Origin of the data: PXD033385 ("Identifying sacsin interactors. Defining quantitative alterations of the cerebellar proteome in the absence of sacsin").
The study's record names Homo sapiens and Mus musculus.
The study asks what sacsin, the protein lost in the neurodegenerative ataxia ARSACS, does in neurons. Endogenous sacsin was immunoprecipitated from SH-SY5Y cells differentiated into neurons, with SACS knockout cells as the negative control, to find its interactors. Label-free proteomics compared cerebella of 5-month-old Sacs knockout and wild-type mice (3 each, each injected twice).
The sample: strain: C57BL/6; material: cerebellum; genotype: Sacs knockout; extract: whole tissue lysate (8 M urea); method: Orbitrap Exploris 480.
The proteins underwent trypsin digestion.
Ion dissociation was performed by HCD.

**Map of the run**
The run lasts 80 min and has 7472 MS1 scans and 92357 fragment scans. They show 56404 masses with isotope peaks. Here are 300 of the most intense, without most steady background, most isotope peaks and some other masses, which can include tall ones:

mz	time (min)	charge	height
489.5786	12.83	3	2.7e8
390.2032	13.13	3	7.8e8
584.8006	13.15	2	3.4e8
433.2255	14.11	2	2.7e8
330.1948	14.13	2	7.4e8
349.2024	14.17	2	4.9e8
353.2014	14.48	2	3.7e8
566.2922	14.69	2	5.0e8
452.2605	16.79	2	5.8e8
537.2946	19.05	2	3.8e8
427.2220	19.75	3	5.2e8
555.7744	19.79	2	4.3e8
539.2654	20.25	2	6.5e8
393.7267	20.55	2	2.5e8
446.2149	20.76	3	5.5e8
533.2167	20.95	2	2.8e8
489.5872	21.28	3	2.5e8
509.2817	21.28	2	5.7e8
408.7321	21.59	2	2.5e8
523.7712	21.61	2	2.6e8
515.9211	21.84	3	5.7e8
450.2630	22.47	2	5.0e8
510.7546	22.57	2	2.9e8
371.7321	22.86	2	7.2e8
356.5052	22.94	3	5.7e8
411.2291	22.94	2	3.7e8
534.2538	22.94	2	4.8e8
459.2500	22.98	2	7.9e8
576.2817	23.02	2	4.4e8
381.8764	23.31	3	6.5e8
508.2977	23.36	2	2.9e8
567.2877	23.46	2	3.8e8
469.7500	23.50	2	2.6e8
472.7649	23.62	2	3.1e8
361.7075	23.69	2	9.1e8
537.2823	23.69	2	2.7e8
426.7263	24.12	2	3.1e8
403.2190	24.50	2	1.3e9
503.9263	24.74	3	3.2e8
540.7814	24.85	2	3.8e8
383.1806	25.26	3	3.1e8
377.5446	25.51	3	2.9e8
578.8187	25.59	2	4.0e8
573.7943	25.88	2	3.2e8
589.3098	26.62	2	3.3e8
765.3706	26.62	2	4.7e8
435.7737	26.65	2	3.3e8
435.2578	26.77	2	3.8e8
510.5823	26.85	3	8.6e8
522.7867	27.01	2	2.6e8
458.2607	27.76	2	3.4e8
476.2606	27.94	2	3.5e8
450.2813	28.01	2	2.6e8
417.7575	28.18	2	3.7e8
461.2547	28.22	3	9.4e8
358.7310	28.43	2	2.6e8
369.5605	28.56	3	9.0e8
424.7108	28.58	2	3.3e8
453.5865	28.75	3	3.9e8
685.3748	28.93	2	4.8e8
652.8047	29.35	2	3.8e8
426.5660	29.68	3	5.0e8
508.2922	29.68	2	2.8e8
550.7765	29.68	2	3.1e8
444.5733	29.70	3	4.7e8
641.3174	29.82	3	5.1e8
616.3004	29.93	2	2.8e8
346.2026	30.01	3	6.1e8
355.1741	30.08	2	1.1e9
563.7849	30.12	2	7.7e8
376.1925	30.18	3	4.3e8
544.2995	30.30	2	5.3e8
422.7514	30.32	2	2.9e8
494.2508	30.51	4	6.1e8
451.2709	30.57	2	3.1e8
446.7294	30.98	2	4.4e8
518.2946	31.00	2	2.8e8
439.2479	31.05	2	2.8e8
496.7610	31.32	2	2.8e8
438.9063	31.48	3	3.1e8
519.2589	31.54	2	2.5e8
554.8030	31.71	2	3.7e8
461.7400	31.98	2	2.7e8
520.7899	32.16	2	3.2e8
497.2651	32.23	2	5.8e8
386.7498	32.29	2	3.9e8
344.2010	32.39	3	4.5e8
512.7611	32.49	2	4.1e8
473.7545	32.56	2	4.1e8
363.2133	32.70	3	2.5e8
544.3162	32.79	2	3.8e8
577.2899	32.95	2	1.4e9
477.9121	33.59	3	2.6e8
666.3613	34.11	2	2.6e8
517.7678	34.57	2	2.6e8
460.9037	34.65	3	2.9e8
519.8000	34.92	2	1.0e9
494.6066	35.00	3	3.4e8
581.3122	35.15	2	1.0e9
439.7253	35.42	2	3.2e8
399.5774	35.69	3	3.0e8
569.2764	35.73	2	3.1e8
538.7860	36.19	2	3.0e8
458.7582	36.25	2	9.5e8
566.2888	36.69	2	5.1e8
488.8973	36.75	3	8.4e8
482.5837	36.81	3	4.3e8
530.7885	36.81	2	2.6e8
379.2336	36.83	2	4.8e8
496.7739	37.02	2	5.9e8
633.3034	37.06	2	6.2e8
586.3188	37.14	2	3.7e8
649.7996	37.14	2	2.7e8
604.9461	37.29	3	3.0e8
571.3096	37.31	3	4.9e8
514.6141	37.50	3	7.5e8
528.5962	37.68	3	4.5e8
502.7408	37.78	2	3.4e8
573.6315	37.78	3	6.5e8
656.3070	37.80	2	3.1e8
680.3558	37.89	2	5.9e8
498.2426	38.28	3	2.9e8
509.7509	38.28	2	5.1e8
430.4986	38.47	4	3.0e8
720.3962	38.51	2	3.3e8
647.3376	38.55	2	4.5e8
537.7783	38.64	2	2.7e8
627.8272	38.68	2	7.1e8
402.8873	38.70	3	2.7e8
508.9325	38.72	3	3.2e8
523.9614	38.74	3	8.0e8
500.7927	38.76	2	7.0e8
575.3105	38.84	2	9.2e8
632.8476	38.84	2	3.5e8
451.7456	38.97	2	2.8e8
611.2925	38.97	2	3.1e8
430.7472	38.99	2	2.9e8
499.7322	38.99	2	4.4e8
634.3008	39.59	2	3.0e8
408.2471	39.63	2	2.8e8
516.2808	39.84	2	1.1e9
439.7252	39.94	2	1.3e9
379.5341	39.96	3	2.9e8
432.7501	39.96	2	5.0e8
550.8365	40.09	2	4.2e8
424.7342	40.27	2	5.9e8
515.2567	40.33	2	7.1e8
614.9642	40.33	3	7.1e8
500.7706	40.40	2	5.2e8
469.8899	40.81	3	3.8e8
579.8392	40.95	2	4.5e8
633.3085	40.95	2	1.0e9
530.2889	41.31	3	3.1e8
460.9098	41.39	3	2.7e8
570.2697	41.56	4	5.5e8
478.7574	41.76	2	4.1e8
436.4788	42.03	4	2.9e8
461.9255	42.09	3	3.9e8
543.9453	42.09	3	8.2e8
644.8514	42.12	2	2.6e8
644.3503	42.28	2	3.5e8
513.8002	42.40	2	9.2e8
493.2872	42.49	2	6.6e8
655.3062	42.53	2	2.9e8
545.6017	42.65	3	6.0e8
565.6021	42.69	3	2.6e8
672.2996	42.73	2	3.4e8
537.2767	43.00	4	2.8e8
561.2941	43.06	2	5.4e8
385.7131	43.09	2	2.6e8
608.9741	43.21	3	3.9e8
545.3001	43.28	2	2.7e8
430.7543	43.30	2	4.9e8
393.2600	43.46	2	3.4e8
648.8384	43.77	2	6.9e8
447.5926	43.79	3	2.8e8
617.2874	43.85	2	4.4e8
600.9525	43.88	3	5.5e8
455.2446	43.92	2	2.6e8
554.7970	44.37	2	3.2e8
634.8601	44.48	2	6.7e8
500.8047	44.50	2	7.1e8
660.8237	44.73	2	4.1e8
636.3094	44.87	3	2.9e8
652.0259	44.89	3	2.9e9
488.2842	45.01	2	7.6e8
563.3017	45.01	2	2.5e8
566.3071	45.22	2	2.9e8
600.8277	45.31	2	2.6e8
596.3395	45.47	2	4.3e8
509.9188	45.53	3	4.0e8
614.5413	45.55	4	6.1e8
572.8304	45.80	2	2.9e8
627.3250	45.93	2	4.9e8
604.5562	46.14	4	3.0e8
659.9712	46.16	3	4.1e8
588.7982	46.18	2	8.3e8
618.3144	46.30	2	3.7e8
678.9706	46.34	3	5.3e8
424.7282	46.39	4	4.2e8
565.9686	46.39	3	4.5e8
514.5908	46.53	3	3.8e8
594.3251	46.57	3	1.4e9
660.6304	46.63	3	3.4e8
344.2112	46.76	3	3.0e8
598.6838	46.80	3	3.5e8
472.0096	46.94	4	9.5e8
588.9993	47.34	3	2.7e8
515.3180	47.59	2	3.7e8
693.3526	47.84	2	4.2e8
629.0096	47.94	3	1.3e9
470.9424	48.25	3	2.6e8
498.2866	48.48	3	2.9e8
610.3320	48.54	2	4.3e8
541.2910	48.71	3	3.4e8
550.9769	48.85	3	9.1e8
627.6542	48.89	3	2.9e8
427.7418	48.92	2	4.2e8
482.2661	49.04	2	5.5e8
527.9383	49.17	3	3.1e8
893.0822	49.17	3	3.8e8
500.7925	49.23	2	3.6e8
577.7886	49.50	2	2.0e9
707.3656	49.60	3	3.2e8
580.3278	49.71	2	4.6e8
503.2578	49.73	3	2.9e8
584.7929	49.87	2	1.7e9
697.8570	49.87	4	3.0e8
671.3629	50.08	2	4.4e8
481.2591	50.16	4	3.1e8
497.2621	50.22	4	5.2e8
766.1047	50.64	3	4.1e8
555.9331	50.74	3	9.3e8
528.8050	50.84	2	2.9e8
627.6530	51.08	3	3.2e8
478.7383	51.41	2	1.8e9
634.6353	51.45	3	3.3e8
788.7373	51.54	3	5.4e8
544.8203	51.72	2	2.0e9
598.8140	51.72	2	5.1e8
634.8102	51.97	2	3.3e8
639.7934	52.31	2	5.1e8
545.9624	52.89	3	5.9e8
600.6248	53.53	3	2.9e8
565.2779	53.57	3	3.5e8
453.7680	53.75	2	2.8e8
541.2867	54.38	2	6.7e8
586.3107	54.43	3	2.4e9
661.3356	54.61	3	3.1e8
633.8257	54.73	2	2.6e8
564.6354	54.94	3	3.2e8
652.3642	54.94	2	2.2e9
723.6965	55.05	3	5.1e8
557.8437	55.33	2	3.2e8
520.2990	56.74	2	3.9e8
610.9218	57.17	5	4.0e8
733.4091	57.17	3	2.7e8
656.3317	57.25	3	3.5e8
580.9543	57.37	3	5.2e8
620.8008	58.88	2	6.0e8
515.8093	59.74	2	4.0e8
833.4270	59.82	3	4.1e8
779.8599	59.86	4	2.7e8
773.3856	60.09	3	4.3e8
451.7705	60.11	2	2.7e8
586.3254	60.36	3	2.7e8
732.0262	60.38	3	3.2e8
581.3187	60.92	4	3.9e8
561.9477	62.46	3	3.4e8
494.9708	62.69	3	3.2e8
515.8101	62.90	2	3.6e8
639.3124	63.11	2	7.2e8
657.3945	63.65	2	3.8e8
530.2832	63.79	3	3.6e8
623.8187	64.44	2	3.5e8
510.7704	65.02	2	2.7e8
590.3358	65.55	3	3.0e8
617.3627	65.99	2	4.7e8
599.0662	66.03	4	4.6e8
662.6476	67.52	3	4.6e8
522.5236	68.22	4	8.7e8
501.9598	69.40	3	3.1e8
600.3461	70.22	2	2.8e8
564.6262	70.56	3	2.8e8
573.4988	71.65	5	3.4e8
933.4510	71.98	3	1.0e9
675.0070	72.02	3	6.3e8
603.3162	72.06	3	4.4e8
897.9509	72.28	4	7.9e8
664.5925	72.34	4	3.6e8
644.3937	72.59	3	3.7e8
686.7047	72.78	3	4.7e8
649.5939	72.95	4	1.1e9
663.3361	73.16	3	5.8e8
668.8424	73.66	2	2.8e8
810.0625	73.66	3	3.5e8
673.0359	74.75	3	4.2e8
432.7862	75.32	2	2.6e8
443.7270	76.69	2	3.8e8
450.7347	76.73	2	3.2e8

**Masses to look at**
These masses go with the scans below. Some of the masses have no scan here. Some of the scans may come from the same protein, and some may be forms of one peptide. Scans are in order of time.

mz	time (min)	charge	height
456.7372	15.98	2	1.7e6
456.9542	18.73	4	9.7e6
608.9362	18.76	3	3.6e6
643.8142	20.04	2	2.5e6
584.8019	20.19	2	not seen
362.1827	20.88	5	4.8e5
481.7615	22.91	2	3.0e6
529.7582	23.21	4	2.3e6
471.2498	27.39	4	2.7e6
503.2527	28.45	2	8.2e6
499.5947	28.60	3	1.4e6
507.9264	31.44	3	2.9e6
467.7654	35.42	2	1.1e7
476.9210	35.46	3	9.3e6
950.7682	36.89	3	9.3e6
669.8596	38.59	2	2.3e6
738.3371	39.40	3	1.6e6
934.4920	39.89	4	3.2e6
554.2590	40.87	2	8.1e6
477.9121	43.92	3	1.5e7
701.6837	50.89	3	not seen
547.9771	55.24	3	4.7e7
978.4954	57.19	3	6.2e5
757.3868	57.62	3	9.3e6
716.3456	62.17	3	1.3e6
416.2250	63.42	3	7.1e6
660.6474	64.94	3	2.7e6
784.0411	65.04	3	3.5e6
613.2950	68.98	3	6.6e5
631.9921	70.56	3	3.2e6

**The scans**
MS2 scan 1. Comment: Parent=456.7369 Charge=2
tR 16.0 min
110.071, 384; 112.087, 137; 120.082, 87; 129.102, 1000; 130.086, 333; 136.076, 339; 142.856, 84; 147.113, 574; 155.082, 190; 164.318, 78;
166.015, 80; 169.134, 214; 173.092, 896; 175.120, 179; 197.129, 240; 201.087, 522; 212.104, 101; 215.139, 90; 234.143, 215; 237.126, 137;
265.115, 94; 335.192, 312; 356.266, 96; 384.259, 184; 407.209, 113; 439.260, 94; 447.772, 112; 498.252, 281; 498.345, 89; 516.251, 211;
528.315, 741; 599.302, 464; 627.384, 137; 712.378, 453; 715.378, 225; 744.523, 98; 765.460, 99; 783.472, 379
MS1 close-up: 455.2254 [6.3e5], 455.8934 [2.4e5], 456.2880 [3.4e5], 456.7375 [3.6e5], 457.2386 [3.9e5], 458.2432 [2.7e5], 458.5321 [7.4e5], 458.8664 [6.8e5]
Matches:
1. AEITYTSK, 0.99
Protein: Cytosolic acyl coenzyme A thioester hydrolase (Acot7, Q91V12) (or a close relative)
Peaks accounted for: 129.102 (y1-18), 130.086 (y1-17), 136.076 (immonium Y), 147.113 (y1), 173.092 (a2), 197.129 (int(IT-18)), 201.087 (b2), 215.139 (int(IT)), 234.143 (y2), 265.115 (int(TY)), 335.192 (y3), 498.252 (y4), 599.302 (y5), 712.378 (y6)

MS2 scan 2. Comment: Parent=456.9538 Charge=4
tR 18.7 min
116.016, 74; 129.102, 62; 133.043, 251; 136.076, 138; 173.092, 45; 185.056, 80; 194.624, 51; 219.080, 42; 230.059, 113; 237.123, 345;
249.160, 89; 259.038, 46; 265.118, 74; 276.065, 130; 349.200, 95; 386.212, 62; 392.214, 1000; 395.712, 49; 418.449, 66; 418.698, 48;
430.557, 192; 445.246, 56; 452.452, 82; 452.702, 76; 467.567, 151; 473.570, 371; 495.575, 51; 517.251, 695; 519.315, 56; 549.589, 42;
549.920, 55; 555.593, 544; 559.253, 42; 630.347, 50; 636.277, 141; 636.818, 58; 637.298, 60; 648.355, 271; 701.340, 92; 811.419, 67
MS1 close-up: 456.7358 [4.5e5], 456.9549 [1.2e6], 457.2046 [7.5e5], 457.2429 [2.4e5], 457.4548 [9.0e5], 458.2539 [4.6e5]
Matches:
1. C[+57.0215]DMEDERVVSSERGR, 0.99
Protein: Ras-related protein Rab-3A (Rab3a, P63011)
Peaks accounted for: 133.043 (a1), 194.624 (y3^2+), 276.065 (b2), 349.200 (y9^3+), 392.214 (y10^3+), 395.712 (y7^2+), 430.557 (y11^3+), 445.246 (y8^2+), 452.452 (prec-18^4+), 452.702 (prec-17^4+), 473.570 (y12^3+), 517.251 (y13^3+), 555.593 (y14^3+), 636.818 (y11-17^2+), 701.340 (y12-17^2+)

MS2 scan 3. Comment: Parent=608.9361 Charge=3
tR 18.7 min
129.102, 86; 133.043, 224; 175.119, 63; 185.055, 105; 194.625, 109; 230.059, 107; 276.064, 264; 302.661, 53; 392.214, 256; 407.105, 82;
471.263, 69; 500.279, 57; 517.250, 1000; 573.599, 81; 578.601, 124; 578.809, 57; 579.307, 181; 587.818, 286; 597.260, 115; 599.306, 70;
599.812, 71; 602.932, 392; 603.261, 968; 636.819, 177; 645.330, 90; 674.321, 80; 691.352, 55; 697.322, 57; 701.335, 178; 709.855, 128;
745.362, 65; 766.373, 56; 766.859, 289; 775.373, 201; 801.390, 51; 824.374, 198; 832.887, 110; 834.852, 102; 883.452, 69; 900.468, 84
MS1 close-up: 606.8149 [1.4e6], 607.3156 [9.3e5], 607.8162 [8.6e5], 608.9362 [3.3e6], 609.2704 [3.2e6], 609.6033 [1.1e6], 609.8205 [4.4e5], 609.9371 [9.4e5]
The same neutral mass as scan 2, in a different charge state and at about the same time. Shared peaks include that scan's b2, y3^2+ and y13^3+.
Matches:
1. C[+57.0215]DMEDERVVSSERGR, 0.99
Protein: Ras-related protein Rab-3A (Rab3a, P63011)
Peaks accounted for: 133.043 (a1), 175.119 (y1), 194.625 (y3^2+), 276.064 (b2), 302.661 (y5^2+), 407.105 (b3), 517.250 (y13^3+), 578.809 (y10-18^2+), 579.307 (y10-17^2+), 587.818 (y10^2+), 602.932 (prec-18^3+), 603.261 (prec-17^3+), 636.819 (y11-17^2+), 645.330 (y11^2+), 674.321 (y6-17), 691.352 (y6), 701.335 (y12-17^2+), 709.855 (y12^2+), 766.373 (y13-18^2+), 766.859 (y13-17^2+), 775.373 (y13^2+), 824.374 (y14-17^2+), 832.887 (y14^2+)

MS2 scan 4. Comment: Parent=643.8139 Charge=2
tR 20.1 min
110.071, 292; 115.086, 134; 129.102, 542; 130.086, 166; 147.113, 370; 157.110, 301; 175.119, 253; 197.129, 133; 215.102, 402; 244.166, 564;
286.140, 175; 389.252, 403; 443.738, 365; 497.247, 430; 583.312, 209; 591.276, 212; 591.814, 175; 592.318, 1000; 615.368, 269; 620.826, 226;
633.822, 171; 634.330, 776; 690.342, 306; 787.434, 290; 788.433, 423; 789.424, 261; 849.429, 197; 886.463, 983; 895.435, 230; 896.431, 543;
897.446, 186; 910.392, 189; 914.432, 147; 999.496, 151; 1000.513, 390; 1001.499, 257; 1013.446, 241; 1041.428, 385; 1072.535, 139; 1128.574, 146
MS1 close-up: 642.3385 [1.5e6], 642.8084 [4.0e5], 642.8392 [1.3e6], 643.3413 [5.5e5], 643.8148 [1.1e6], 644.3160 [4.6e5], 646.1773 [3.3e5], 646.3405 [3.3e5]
Matches:
1. VDADPVVDNSQK, 0.99
Protein: Cytosolic acyl coenzyme A thioester hydrolase (Acot7, Q91V12)
Peaks accounted for: 129.102 (y1-18), 130.086 (y1-17), 147.113 (y1), 215.102 (b2), 286.140 (b3), 443.738 (y8^2+), 591.276 (y5), 690.342 (y6), 789.424 (y7), 886.463 (y8), 1001.499 (y9), 1072.535 (y10)

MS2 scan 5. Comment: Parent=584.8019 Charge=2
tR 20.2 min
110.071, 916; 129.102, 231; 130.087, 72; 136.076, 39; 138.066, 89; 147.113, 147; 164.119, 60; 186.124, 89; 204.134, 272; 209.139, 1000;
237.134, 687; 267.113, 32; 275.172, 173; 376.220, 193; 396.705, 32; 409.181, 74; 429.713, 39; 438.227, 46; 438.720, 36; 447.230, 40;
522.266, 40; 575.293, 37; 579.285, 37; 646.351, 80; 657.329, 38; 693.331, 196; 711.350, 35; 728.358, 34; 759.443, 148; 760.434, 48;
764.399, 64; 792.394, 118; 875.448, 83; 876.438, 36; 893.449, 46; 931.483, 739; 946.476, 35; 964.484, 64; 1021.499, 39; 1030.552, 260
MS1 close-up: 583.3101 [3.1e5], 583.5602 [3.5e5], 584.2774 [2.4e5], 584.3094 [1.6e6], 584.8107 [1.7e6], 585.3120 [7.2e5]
Matches:
1. HVGDLGNVTAGK at M+1, 0.90
Protein: Superoxide dismutase [Cu-Zn] (Sod1, P08228)
Peaks accounted for: 110.071 (immonium H), 129.102 (y1-18), 130.087 (y1-17), 147.113 (y1), 186.124 (y2-18), 204.134 (y2), 209.139 (a2), 237.134 (b2), 275.172 (y3), 376.220 (y4), 396.705 (b8^2+), 409.181 (b4), 438.227 (b9-18^2+), 438.720 (b9-17^2+), 447.230 (b9^2+), 522.266 (b5), 579.285 (b6), 646.351 (y7), 693.331 (b7), 759.443 (y8), 764.399 (a8), 792.394 (b8), 875.448 (b9-18), 893.449 (b9), 931.483 (y10), 946.476 (b10-18), 964.484 (b10), 1021.499 (b11), 1030.552 (y11)

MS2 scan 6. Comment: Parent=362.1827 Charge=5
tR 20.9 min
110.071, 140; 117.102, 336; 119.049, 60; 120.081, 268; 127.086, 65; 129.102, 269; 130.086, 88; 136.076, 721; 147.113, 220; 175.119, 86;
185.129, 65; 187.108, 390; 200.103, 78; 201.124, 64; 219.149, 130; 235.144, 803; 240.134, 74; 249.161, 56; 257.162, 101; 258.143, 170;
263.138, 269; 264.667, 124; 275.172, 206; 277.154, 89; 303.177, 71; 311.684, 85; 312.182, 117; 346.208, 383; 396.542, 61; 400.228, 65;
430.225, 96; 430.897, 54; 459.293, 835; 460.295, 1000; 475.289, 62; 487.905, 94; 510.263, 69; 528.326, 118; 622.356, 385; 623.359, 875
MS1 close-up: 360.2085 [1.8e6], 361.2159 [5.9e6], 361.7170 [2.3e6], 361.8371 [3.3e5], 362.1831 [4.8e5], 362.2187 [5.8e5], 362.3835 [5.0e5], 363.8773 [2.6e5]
Matches:
1. IDVEGHHYGPSSPQRK, 0.90
Protein: Glycerophosphocholine cholinephosphodiesterase ENPP6 (Enpp6, Q8BGN3)
Peaks accounted for: 110.071 (immonium H), 129.102 (y1-18), 130.086 (y1-17), 136.076 (immonium Y), 147.113 (y1), 201.124 (a2), 264.667 (y4^2+), 400.228 (y7^2+), 510.263 (y9^2+), 528.326 (y4)

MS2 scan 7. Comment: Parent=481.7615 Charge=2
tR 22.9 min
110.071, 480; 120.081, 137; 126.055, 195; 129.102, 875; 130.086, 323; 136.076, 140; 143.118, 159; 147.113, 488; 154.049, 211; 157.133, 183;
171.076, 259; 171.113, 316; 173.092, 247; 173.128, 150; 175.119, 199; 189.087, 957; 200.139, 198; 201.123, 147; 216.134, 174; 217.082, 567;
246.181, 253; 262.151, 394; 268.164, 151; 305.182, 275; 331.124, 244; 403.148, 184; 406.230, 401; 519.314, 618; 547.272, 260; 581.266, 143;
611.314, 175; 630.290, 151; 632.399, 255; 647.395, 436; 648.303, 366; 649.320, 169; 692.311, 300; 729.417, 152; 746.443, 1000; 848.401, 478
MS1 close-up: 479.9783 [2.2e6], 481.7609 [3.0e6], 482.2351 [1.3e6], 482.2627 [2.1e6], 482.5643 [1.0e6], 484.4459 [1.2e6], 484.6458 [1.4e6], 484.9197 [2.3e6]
Matches:
1. SENILTGTK, 0.99
Protein: Cytosolic acyl coenzyme A thioester hydrolase (Acot7, Q91V12)
Peaks accounted for: 129.102 (y1-18), 130.086 (y1-17), 147.113 (y1), 189.087 (a2), 217.082 (b2), 305.182 (y3), 331.124 (b3), 406.230 (y4), 519.314 (y5), 632.399 (y6), 729.417 (y7-17), 746.443 (y7)

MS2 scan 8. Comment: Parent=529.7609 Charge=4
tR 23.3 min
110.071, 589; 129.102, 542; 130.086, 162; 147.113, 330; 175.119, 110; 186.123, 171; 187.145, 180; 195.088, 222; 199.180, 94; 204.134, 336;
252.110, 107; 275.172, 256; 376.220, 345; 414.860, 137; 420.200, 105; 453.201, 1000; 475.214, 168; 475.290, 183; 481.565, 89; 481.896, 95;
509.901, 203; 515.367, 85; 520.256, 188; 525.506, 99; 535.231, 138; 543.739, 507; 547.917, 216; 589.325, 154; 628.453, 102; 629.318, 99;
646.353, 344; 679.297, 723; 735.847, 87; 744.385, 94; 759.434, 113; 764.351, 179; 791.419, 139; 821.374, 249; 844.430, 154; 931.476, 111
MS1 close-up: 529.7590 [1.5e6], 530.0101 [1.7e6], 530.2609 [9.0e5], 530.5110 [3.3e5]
Matches:
1. HGGPADEERHVGDLGNVTAGK, 0.99
Protein: Superoxide dismutase [Cu-Zn] (Sod1, P08228)
Peaks accounted for: 110.071 (immonium H), 129.102 (y1-18), 130.086 (y1-17), 147.113 (y1), 186.123 (y2-18), 195.088 (b2), 204.134 (y2), 252.110 (b3), 275.172 (y3), 376.220 (y4), 414.860 (b12^3+), 420.200 (b5), 453.201 (b13^3+), 475.214 (b9^2+), 475.290 (y5), 509.901 (b15^3+), 525.506 (prec-17^4+), 535.231 (b6), 543.739 (b10^2+), 547.917 (b16^3+), 589.325 (y6), 629.318 (y7-17), 646.353 (y7), 679.297 (b13^2+), 735.847 (b14^2+), 759.434 (y8), 764.351 (b15^2+), 821.374 (b16^2+), 931.476 (y10)

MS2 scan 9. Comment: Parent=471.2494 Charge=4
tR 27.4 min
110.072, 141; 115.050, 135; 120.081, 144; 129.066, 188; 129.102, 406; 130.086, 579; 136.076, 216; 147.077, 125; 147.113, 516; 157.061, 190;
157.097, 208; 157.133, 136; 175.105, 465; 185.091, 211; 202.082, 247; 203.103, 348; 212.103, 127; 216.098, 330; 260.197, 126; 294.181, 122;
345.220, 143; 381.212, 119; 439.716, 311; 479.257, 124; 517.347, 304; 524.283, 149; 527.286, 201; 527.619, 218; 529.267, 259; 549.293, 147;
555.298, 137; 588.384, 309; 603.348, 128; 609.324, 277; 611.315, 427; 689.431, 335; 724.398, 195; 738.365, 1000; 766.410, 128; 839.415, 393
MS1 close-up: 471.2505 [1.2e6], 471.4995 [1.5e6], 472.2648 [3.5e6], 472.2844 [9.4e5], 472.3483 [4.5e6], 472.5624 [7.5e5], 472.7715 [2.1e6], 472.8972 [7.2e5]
Matches:
1. SNQVEHLQQETATLRK, 0.90
Protein: Golgin subfamily A member 3 (Golga3, P55937)
Peaks accounted for: 110.072 (immonium H), 129.102 (y1-18), 130.086 (y1-17), 147.113 (y1), 202.082 (b2), 345.220 (y6^2+), 517.347 (y4), 588.384 (y5), 689.431 (y6)

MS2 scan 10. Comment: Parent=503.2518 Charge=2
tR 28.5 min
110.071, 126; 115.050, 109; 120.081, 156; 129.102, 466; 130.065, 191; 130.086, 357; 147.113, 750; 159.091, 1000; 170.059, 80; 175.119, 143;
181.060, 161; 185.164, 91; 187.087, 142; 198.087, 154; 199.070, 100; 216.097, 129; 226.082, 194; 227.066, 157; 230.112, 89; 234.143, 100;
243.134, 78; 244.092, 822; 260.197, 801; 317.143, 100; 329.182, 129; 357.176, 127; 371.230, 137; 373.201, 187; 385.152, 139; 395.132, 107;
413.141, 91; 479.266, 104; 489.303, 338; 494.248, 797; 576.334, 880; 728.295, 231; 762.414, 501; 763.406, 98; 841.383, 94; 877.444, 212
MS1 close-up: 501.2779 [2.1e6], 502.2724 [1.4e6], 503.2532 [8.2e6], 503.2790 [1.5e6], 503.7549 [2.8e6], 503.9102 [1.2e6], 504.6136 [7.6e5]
Matches:
1. QDWSTQIK, 0.99
Protein: Ras-related protein Rab-3A (Rab3a, P63011) (or a close relative)
Peaks accounted for: 129.102 (y1-18), 130.086 (y1-17), 147.113 (y1), 159.091 (immonium W), 216.097 (a2), 226.082 (b2-18), 227.066 (b2-17), 230.112 (int(TQ)), 244.092 (b2), 260.197 (y2), 317.143 (int(STQ)), 371.230 (y3-17), 373.201 (y6-17^2+), 413.141 (b3-17), 489.303 (y4), 494.248 (prec-18^2+), 576.334 (y5), 728.295 (b6-18), 762.414 (y6), 841.383 (b7-18), 877.444 (y7)

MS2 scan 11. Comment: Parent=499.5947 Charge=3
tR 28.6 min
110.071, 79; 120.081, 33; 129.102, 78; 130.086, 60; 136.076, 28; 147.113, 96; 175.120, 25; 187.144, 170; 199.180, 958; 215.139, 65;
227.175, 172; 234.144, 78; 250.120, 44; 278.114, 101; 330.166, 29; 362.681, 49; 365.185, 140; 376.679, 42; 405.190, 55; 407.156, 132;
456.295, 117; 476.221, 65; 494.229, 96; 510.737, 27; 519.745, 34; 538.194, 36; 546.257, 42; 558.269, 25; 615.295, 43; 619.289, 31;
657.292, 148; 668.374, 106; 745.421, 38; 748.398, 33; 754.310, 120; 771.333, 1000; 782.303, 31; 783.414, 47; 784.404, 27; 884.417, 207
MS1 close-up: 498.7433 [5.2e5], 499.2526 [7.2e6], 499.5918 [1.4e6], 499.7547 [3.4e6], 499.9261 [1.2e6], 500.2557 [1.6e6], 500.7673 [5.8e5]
Matches:
1. [+43.0058]-MIRNGHGAASAAGLK, 0.30
Protein: Ethanolamine-phosphate cytidylyltransferase (Pcyt2, Q922E4), if the peptide is right
Peaks accounted for: 110.071 (immonium H), 129.102 (y1-18), 130.086 (y1-17), 147.113 (y1), 376.679 (b6^2+), 405.190 (b7^2+), 476.221 (b9^2+), 510.737 (b10-18^2+), 519.745 (b10^2+), 546.257 (b11-18^2+), 558.269 (b4), 615.295 (b5), 619.289 (b13^2+), 745.421 (y9)

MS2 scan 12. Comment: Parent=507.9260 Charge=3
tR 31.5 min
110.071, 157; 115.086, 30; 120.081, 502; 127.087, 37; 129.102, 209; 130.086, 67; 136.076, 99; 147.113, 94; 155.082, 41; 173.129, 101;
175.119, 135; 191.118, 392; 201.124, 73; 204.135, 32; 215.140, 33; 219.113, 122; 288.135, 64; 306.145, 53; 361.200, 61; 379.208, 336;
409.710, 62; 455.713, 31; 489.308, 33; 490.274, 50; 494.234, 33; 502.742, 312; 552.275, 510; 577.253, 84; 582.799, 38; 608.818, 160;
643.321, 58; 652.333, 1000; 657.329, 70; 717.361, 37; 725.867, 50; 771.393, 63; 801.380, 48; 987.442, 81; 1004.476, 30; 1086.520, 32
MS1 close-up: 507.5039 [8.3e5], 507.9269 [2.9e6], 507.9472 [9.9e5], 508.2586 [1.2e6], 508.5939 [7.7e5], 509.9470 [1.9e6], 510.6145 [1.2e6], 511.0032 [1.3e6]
Matches:
1. AFSLVGETQERER, 0.99
Protein: PH and SEC7 domain-containing protein 3 (Psd3, Q2PFD7)
Peaks accounted for: 120.081 (immonium F), 173.129 (int(SL-28)), 175.119 (y1), 191.118 (a2), 201.124 (int(SL)), 219.113 (b2), 288.135 (b3-18), 306.145 (b3), 409.710 (y6^2+), 502.742 (y8^2+), 552.275 (y9^2+), 608.818 (y10^2+), 652.333 (y11^2+), 717.361 (y5), 725.867 (y12^2+), 801.380 (y6-17), 987.442 (y8-17), 1004.476 (y8), 1086.520 (y9-17)

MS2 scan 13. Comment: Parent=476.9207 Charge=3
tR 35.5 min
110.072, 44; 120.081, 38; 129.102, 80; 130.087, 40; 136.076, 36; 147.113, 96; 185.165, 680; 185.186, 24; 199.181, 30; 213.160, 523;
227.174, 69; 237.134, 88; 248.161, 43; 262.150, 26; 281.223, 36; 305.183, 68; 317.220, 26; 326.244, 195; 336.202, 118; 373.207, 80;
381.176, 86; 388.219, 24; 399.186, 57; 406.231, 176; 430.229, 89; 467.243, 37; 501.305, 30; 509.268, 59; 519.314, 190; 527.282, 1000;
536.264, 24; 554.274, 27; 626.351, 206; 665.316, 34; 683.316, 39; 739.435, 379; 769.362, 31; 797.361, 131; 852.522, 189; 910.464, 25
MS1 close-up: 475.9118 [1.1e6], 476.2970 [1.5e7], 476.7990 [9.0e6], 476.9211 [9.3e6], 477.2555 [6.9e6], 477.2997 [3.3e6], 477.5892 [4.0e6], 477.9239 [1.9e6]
Compared with scan 7, this peptide measures about 466.23 Da heavier. Shared peaks include that scan's y1, y3, y4 and y5. Shifted by that mass: that scan's b2 to 683.316 (b6 here), b3 to 797.361 (b7 here).
Matches:
1. VHVMSENILTGTK, 0.99
Protein: Cytosolic acyl coenzyme A thioester hydrolase (Acot7, Q91V12)
Peaks accounted for: 110.072 (immonium H), 129.102 (y1-18), 130.087 (y1-17), 147.113 (y1), 237.134 (b2), 248.161 (y2), 305.183 (y3), 336.202 (b3), 373.207 (int(LTGT)), 388.219 (y4-18), 399.186 (b7^2+), 406.231 (y4), 467.243 (b4), 501.305 (y5-18), 519.314 (y5), 536.264 (b5-18), 554.274 (b5), 665.316 (b6-18), 683.316 (b6), 769.362 (a7), 797.361 (b7)

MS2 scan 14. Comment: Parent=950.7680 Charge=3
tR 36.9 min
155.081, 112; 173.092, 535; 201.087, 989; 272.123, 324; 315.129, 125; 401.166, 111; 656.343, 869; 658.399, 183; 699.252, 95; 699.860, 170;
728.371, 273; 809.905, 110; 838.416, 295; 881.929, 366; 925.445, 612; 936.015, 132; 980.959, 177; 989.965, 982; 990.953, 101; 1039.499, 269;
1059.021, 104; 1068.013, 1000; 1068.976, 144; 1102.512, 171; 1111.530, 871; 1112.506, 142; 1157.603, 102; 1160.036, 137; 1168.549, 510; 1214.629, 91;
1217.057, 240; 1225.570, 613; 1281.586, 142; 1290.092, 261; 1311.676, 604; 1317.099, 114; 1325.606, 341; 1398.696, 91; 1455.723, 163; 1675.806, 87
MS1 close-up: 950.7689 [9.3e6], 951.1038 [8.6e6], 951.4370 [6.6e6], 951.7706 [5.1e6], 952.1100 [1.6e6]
Matches:
1. AEAENNSGVESSGYGSPGPTWDRGANLK, 0.99
Protein: a variant or close relative of ATP-dependent RNA helicase A (Dhx9, O70133)
Peaks accounted for: 155.081 (int(PG)), 173.092 (a2), 201.087 (b2), 272.123 (b3), 315.129 (int(AEN)), 401.166 (b4), 656.343 (y12^2+), 658.399 (y6), 699.252 (b7-17), 699.860 (y13^2+), 728.371 (y14^2+), 809.905 (y15^2+), 838.416 (y16^2+), 881.929 (y17^2+), 925.445 (y18^2+), 980.959 (y19-18^2+), 989.965 (y19^2+), 1039.499 (y20^2+), 1068.013 (y21^2+), 1102.512 (y22-18^2+), 1111.530 (y22^2+), 1157.603 (y10), 1160.036 (y23-17^2+), 1168.549 (y23^2+), 1214.629 (y11), 1217.057 (y24-17^2+), 1225.570 (y24^2+), 1281.586 (y25-17^2+), 1290.092 (y25^2+), 1311.676 (y12), 1317.099 (y26-17^2+), 1325.606 (y26^2+), 1455.723 (y14), 1675.806 (y16)

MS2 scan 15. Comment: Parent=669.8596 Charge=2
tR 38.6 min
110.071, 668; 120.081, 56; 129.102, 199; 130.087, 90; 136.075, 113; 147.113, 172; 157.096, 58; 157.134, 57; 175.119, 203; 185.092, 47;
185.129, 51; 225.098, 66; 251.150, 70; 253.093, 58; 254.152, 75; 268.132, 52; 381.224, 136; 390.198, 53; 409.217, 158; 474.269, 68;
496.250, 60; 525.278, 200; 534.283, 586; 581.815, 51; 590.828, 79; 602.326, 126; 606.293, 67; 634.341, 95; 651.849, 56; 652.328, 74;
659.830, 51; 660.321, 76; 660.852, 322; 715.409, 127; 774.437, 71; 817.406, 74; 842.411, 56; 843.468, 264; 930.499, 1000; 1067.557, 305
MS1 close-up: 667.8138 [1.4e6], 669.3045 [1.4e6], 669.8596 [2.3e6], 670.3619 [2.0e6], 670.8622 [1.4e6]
Matches:
1. ASIHSQLQGLER, 0.99
Protein: Protein tweety homolog 1 (Ttyh1, Q9D3A9)
Peaks accounted for: 110.071 (immonium H), 175.119 (y1), 225.098 (int(HS)), 251.150 (int(IH)), 254.152 (b3-18), 381.224 (a4), 409.217 (b4), 474.269 (y4), 496.250 (b5), 525.278 (y9-18^2+), 534.283 (y9^2+), 581.815 (y10-18^2+), 590.828 (y10^2+), 602.326 (y5), 606.293 (b6-18), 634.341 (y11^2+), 660.852 (prec-18^2+), 715.409 (y6), 843.468 (y7), 930.499 (y8), 1067.557 (y9)

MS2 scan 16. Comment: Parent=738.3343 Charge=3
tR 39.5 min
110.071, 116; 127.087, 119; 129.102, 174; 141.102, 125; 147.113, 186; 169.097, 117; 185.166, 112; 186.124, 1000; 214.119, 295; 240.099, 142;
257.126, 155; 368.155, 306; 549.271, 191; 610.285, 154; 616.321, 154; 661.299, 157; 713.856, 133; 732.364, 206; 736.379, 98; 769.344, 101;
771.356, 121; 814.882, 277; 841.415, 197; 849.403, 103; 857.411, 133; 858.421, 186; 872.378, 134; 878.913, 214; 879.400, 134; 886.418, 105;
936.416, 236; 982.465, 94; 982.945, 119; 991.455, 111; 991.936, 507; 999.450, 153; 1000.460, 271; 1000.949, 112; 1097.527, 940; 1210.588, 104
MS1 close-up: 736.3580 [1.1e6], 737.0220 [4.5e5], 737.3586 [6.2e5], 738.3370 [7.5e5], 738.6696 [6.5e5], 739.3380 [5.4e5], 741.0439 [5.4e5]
Matches:
1. NVQDGASDSEIPKFDGAGYDK, 0.99
Protein: Katanin p60 ATPase-containing subunit A-like 1 (Katnal1, Q8K0T4)
Peaks accounted for: 129.102 (y1-18), 147.113 (y1), 186.124 (a2), 214.119 (b2), 549.271 (y10^2+), 610.285 (y6), 713.856 (y13^2+), 771.356 (y14^2+), 814.882 (y15^2+), 872.378 (y8), 878.913 (y17^2+), 936.416 (y18^2+), 982.465 (y9-18), 991.455 (y19-18^2+), 991.936 (y19-17^2+), 1000.460 (y9), 1097.527 (y10), 1210.588 (y11)

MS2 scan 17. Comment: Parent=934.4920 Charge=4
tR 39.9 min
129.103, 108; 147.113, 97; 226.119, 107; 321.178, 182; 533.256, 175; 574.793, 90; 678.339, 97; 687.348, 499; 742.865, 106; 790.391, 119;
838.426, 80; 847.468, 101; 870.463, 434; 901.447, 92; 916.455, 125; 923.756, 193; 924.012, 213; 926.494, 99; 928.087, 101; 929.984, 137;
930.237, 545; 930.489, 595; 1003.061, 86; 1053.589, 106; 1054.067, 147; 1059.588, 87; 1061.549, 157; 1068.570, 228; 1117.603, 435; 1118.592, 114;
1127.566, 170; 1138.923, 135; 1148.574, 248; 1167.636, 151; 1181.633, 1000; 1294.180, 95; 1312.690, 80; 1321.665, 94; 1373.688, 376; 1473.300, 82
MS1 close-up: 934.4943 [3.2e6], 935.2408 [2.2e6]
Matches:
1. MNQLLSRTPALSPQRPLTTQQPQSGTLKEPDSSK, 0.90
Protein: Synapsin-2 (Syn2, Q64332)
Peaks accounted for: 129.103 (y1-18), 147.113 (y1), 226.119 (int(PQ)), 321.178 (y3), 533.256 (y5), 574.793 (y11^2+), 678.339 (y13-18^2+), 687.348 (b6), 742.865 (y14-17^2+), 790.391 (y7), 847.468 (b15^2+), 916.455 (y17^2+), 926.494 (b8-18), 929.984 (prec-18^4+), 930.237 (prec-17^4+), 930.489 (prec-17^4+ M+1), 1003.061 (b18^2+), 1053.589 (b19^2+), 1061.549 (y10), 1117.603 (b20^2+), 1138.923 (b31^3+), 1148.574 (y11), 1181.633 (b21^2+), 1294.180 (b23^2+), 1312.690 (b12), 1373.688 (y13), 1473.300 (b27^2+)

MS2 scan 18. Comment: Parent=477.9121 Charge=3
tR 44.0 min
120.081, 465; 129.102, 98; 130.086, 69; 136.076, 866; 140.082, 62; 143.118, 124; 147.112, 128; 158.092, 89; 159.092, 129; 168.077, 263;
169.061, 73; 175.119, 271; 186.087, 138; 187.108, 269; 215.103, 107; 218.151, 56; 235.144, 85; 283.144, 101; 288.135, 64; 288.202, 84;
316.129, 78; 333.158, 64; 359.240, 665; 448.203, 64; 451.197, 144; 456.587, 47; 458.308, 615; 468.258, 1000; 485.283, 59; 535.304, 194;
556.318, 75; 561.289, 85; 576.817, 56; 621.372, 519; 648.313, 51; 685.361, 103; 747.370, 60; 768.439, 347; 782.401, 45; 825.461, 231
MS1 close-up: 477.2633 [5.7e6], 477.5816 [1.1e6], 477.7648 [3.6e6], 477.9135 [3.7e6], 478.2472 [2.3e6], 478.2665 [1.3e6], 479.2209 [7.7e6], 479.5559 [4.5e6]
Matches:
1. SRQLAEWLDDAK, 0.99
Protein: Liprin-alpha-3 (Ppfia3, P60469)
Peaks accounted for: 129.102 (y1-18), 130.086 (y1-17), 147.112 (y1), 159.092 (immonium W), 218.151 (y2), 448.203 (y4), 468.258 (b4-17), 485.283 (b4), 556.318 (b5), 561.289 (y5), 685.361 (b6), 747.370 (y6)

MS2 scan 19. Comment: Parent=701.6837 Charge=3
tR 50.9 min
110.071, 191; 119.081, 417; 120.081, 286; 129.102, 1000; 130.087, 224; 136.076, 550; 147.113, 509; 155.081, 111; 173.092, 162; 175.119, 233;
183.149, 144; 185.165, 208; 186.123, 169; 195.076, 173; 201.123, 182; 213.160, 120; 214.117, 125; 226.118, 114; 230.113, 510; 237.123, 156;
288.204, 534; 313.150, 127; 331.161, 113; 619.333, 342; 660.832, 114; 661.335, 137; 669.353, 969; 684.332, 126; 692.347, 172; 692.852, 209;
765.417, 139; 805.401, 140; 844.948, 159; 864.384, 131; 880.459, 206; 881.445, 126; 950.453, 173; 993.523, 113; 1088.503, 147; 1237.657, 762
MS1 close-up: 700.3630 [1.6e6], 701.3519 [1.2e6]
Matches:
1. TQTYATAEPFIDAKYDIR, 0.99
Protein: Synapsin-2 (Syn2, Q64332)
Peaks accounted for: 120.081 (immonium F), 136.076 (immonium Y), 175.119 (y1), 230.113 (b2), 288.204 (y2), 313.150 (b3-18), 331.161 (b3), 619.333 (y10^2+), 765.417 (y6), 805.401 (y14^2+), 880.459 (y7), 993.523 (y8), 1237.657 (y10)

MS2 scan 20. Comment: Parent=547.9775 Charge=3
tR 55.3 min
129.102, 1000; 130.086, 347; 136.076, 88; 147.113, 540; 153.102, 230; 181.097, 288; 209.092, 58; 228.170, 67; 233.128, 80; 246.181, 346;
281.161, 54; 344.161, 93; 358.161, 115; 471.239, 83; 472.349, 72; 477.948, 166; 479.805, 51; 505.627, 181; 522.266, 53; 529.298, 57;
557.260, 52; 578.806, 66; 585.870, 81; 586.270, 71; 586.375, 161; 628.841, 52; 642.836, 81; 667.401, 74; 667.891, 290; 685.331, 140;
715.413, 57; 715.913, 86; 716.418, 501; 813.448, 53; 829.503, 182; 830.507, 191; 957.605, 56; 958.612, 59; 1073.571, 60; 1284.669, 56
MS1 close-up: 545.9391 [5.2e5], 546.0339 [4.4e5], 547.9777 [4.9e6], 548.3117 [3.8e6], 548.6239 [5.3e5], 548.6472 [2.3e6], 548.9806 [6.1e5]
Matches: not identified

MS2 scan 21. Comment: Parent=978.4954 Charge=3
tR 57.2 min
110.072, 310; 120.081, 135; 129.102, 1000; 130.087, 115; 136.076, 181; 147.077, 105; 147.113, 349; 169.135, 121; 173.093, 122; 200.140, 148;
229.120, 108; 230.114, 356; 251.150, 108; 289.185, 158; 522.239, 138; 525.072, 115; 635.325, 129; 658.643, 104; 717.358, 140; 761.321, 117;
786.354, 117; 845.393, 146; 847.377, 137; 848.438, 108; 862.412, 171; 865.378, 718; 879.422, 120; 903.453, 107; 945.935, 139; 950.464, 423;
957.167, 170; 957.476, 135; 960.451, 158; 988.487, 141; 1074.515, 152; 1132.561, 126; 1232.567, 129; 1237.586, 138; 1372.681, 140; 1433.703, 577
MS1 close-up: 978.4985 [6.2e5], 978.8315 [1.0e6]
Matches:
1. KAEEIVNGM[+15.9949]IEAAKPVYTQDC[+57.0215]PLAAAK, 0.90
Protein: Alanine--tRNA ligase, cytoplasmic (Aars1, Q8BGQ7)
Peaks accounted for: 129.102 (y1-18), 130.087 (y1-17), 136.076 (immonium Y), 147.113 (y1), 200.140 (b2), 289.185 (y3), 717.358 (y13^2+), 957.167 (prec-64^3+), 988.487 (b9), 1074.515 (y10), 1132.561 (y21^2+), 1237.586 (y11), 1372.681 (b13), 1433.703 (y13)

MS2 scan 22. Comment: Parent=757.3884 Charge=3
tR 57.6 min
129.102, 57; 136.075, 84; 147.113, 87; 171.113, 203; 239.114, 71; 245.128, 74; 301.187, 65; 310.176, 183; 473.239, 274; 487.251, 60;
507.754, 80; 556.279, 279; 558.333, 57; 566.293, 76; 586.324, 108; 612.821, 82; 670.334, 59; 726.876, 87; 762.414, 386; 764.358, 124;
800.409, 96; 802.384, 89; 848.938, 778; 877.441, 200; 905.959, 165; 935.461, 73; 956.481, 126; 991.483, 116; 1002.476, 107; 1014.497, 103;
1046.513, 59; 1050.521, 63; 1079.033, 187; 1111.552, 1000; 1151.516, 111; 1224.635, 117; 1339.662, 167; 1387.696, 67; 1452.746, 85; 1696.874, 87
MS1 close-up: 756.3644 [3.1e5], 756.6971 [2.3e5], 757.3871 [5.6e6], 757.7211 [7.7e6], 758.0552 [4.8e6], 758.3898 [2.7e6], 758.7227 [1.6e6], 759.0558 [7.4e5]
Matches:
1. IGSTTNPFLDIPHDPNAAVYK, 0.99
Protein: PH and SEC7 domain-containing protein 3 (Psd3, Q2PFD7)
Peaks accounted for: 129.102 (y1-18), 136.075 (immonium Y), 147.113 (y1), 171.113 (b2), 245.128 (int(PF)), 310.176 (y2), 473.239 (int(PFLD)), 507.754 (y9^2+), 556.279 (y10^2+), 586.324 (int(PFLDI)), 612.821 (y11^2+), 670.334 (y12^2+), 726.876 (y13^2+), 762.414 (y7), 800.409 (y14^2+), 848.938 (y15^2+), 877.441 (y8), 905.959 (y16^2+), 956.481 (y17^2+), 1014.497 (y9), 1046.513 (b10), 1050.521 (y19^2+), 1079.033 (y20^2+), 1111.552 (y10), 1224.635 (y11), 1339.662 (y12), 1452.746 (y13), 1696.874 (y15)
Likely also present: THFFLNAGNLC[+57.0215]NLNYGEGPK/3 at m/z 756.03, with 239.114 (b2), 301.187 (y3), 487.251 (y5), 764.358 (y7), 991.483 (y9), 1002.476 (b9), 1151.516 (y10)

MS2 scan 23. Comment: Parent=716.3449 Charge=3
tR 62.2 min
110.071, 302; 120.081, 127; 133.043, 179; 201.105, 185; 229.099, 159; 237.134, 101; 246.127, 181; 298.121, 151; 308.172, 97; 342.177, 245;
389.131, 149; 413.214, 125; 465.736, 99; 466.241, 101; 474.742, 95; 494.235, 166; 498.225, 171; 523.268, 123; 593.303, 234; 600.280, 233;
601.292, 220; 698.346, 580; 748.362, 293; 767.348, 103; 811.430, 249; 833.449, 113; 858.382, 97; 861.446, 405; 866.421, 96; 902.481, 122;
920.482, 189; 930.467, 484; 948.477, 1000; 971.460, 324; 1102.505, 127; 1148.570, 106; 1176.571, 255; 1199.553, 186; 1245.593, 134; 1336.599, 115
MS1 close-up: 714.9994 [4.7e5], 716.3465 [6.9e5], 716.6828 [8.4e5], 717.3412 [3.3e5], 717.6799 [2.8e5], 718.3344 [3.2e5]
Matches:
1. VERTDFLSPMC[+57.0215]IGEVAHVS, 0.99
Protein: Cytosolic acyl coenzyme A thioester hydrolase (Acot7, Q91V12)
Peaks accounted for: 110.071 (immonium H), 120.081 (immonium F), 133.043 (immonium C(cam)), 201.105 (int(PM-28)), 229.099 (int(PM)), 237.134 (int(HV)), 308.172 (int(VAH)), 342.177 (y3), 389.131 (int(PMC[+57.0215])), 413.214 (y4), 465.736 (b8-18^2+), 466.241 (b8-18^2+ M+1), 474.742 (b8^2+), 523.268 (b9^2+), 600.280 (y11^2+), 601.292 (b5), 698.346 (y7), 748.362 (b6), 811.430 (y8), 833.449 (a7), 861.446 (b7), 920.482 (a8), 930.467 (b8-18), 948.477 (b8), 971.460 (y9), 1102.505 (y10), 1148.570 (a10), 1176.571 (b10), 1199.553 (y11), 1336.599 (b11)

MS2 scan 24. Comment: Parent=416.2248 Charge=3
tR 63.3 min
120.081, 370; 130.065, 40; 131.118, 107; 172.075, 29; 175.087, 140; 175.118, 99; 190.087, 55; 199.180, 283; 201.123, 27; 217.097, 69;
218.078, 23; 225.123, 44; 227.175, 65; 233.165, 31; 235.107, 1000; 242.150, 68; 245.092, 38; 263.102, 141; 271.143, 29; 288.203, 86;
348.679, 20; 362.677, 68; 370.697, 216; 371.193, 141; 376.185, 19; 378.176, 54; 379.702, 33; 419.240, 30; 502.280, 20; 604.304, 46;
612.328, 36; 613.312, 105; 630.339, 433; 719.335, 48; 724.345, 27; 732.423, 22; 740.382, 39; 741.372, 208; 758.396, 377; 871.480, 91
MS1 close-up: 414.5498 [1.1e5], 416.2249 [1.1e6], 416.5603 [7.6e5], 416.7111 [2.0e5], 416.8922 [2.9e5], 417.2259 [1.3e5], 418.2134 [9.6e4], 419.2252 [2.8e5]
Matches:
1. DFLLQQT[-18.0106]MLR, 0.85
Protein: Lactoylglutathione lyase (Glo1, Q9CPU0)
Peaks accounted for: 120.081 (immonium F), 175.118 (y1), 199.180 (int(LL-28)), 227.175 (int(LL)), 235.107 (a2), 242.150 (int(LQ)), 245.092 (b2-18), 263.102 (b2), 288.203 (y2), 370.697 (y6-18^2+), 371.193 (y6-17^2+), 376.185 (b3), 379.702 (y6^2+), 419.240 (y3), 502.280 (y4), 612.328 (y5-18), 613.312 (y5-17), 630.339 (y5), 740.382 (y6-18), 741.372 (y6-17), 758.396 (y6), 871.480 (y7)

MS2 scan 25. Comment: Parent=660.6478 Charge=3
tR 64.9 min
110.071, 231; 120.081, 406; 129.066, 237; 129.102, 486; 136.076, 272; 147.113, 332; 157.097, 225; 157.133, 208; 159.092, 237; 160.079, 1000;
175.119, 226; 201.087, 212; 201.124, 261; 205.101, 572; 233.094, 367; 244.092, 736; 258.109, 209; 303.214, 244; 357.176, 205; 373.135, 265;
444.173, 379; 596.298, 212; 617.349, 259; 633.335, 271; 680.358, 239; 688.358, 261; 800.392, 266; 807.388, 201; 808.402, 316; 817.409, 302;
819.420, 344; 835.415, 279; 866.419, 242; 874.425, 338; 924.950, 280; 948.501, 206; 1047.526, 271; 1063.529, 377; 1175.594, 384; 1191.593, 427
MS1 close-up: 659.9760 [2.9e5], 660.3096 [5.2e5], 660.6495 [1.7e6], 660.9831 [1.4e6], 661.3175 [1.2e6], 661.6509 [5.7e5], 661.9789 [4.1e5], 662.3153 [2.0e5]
Matches:
1. MTDQEAIQDLW[+31.9898]QWRK, 0.85
Protein: Nucleophosmin (Npm1, Q61937)
Peaks accounted for: 129.102 (y1-18), 147.113 (y1), 159.092 (immonium W), 205.101 (a2), 233.094 (b2), 303.214 (y2), 357.176 (int(IQD)), 373.135 (int(DQE)), 444.173 (int(DQEA)), 596.298 (y8^2+), 617.349 (y4), 688.358 (y10^2+), 808.402 (y12-17^2+), 835.415 (y5), 874.425 (y13^2+), 924.950 (y14^2+), 948.501 (y6), 1063.529 (y7), 1191.593 (y8)

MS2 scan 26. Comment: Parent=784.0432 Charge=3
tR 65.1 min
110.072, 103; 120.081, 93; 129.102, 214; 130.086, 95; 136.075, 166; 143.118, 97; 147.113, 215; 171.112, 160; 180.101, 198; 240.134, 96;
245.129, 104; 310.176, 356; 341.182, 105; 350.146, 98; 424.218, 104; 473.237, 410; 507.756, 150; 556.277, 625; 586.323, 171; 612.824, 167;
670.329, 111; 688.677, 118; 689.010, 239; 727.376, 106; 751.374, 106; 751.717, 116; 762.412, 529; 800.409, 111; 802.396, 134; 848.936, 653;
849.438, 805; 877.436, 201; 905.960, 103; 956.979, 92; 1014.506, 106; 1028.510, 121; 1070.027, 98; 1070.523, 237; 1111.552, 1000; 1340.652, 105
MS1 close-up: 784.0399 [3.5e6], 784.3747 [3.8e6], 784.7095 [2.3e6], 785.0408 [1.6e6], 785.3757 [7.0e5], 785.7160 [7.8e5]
Against scan 22, the neutral mass is about 79.96 Da heavier. Shared peaks include that scan's y9^2+, y10, y10^2+, y11^2+, y12^2+, y14^2+, y15^2+ and y16^2+.
Matches:
1. IGS[+79.9663]TTNPFLDIPHDPNAAVYK, 0.70
2. IGST[+79.9663]TNPFLDIPHDPNAAVYK, 0.20
3. IGSTT[+79.9663]NPFLDIPHDPNAAVYK, 0.10
The site of the modification is ambiguous.
Protein: PH and SEC7 domain-containing protein 3 (Psd3, Q2PFD7)
Fragments explained for the leading candidate: 110.072 (immonium H), 120.081 (immonium F), 129.102 (y1-18), 130.086 (y1-17), 136.075 (immonium Y), 143.118 (a2), 147.113 (y1), 171.112 (b2), 240.134 (b3-98), 245.129 (int(PF)), 310.176 (y2), 341.182 (b4-98), 350.146 (int(PHD)), 473.237 (int(PFLD)), 507.756 (y9^2+), 556.277 (y10^2+), 586.323 (int(PFLDI)), 612.824 (y11^2+), 670.329 (y12^2+), 751.374 (prec-98^3+), 762.412 (y7), 800.409 (y14^2+), 848.936 (y15^2+), 849.438 (y15^2+ M+1), 877.436 (y8), 905.960 (y16^2+), 1014.506 (y9), 1028.510 (b10-98), 1070.027 (y20-98^2+), 1070.523 (y20-98^2+ M+1), 1111.552 (y10)

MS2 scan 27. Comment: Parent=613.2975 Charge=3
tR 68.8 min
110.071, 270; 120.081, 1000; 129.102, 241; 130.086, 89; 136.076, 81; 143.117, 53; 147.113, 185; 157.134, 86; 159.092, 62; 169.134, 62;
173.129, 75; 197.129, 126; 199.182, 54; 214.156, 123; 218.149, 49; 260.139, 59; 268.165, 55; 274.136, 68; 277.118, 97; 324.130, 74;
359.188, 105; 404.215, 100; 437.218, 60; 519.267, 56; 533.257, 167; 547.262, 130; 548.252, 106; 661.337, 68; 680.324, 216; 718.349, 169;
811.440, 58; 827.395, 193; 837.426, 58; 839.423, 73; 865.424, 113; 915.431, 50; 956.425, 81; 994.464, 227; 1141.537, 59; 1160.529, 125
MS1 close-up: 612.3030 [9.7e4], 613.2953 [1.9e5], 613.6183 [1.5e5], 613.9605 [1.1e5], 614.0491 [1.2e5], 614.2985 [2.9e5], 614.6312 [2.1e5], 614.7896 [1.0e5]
Matches:
1. QLADHLGFEFFEAS[+27.9949]AK, 0.90
Protein: Ras-related protein Rab-3A (Rab3a, P63011)
Peaks accounted for: 110.071 (immonium H), 120.081 (immonium F), 129.102 (y1-18), 130.086 (y1-17), 147.113 (y1), 214.156 (a2), 218.149 (y2), 274.136 (b5-18^2+), 277.118 (int(FE)), 324.130 (int(ADH)), 359.188 (b7-18^2+), 404.215 (y4), 437.218 (int(LADH)), 533.257 (y5), 547.262 (b5-18), 548.252 (b5-17), 661.337 (b6-17), 680.324 (y6), 718.349 (b7-17), 827.395 (y7), 865.424 (b8-17), 994.464 (b9-17), 1141.537 (b10-17), 1160.529 (y10)

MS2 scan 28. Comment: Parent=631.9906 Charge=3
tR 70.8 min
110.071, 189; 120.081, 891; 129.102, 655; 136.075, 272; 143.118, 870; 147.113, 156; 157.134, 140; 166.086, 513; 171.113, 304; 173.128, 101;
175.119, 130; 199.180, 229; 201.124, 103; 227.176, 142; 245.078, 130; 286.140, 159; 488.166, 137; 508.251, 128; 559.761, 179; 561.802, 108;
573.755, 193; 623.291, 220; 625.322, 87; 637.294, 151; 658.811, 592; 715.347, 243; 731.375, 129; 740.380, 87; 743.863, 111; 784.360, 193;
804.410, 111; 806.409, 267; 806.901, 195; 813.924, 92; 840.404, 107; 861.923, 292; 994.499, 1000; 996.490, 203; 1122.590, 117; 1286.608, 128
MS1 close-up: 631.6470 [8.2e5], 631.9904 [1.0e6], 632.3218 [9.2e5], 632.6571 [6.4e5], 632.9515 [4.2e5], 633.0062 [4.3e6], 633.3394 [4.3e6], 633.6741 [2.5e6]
Matches:
1. GLDEQDLKPLFEEFGR at M+1, 0.90
Peaks accounted for: 120.081 (immonium F), 143.118 (a2), 171.113 (b2), 175.119 (y1), 245.078 (int(DE)), 286.140 (b3), 488.166 (int(DEQD)), 508.251 (y4), 561.802 (y9^2+), 637.294 (y5), 731.375 (y12-17^2+), 784.360 (y6), 804.410 (y13^2+), 861.923 (y14^2+), 994.499 (y8), 996.490 (b9), 1122.590 (y9)

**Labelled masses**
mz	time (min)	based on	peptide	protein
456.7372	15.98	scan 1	AEITYTSK	Acot7 (or a close relative)
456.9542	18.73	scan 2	C[+57.0215]DMEDERVVSSERGR	Rab3a
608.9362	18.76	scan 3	C[+57.0215]DMEDERVVSSERGR	Rab3a
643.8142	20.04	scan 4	VDADPVVDNSQK	Acot7
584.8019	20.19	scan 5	HVGDLGNVTAGK at M+1	Sod1
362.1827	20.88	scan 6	IDVEGHHYGPSSPQRK	Enpp6
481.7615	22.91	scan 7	SENILTGTK	Acot7
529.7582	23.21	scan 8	HGGPADEERHVGDLGNVTAGK	Sod1
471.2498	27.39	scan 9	SNQVEHLQQETATLRK	Golga3
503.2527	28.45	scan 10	QDWSTQIK	Rab3a (or a close relative)
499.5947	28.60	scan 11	[+43.0058]-MIRNGHGAASAAGLK (only a guess)	Pcyt2, if the peptide is right
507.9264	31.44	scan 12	AFSLVGETQERER	Psd3
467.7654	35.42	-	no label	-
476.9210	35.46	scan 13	VHVMSENILTGTK	Acot7
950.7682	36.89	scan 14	AEAENNSGVESSGYGSPGPTWDRGANLK	a variant or close relative of Dhx9
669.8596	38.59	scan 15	ASIHSQLQGLER	Ttyh1
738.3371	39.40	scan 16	NVQDGASDSEIPKFDGAGYDK	Katnal1
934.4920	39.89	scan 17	MNQLLSRTPALSPQRPLTTQQPQSGTLKEPDSSK	Syn2
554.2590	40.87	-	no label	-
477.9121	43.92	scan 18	SRQLAEWLDDAK	Ppfia3
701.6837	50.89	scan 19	TQTYATAEPFIDAKYDIR	Syn2
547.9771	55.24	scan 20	no label	-
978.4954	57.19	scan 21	KAEEIVNGM[+15.9949]IEAAKPVYTQDC[+57.0215]PLAAAK	Aars1
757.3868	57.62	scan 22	IGSTTNPFLDIPHDPNAAVYK	Psd3
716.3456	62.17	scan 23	VERTDFLSPMC[+57.0215]IGEVAHVS	Acot7
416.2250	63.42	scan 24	DFLLQQT[-18.0106]MLR	Glo1
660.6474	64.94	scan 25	MTDQEAIQDLW[+31.9898]QWRK	Npm1
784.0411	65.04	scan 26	IGS[+79.9663]TTNPFLDIPHDPNAAVYK (site uncertain)	Psd3
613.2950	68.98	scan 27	QLADHLGFEFFEAS[+27.9949]AK	Rab3a
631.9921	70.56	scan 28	GLDEQDLKPLFEEFGR at M+1	-

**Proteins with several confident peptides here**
- Scans 1, 4, 7, 13 and 23: 5 peptides of Cytosolic acyl coenzyme A thioester hydrolase (Acot7, Q91V12). These scans cover residues 108-134, 141-153 and 311-322 of its 381 residues. 1 of the peptides could also come from a close relative.
- Scans 2, 3, 10 and 27: 3 peptides of Ras-related protein Rab-3A (Rab3a, P63011). These scans cover residues 114-121 and 137-167 of its 220 residues. 1 of the peptides could also come from a close relative.
- Scans 5 and 8: 2 peptides of Superoxide dismutase [Cu-Zn] (Sod1, P08228). These scans cover residues 72-92 of its 154 residues.
- Scans 12, 22 and 26: 2 peptides of PH and SEC7 domain-containing protein 3 (Psd3, Q2PFD7). These scans cover residues 631-643 and 757-777 of its 1037 residues.
- Scans 17 and 19: 2 peptides of Synapsin-2 (Syn2, Q64332). These scans cover residues 299-316 and 415-448 of its 586 residues.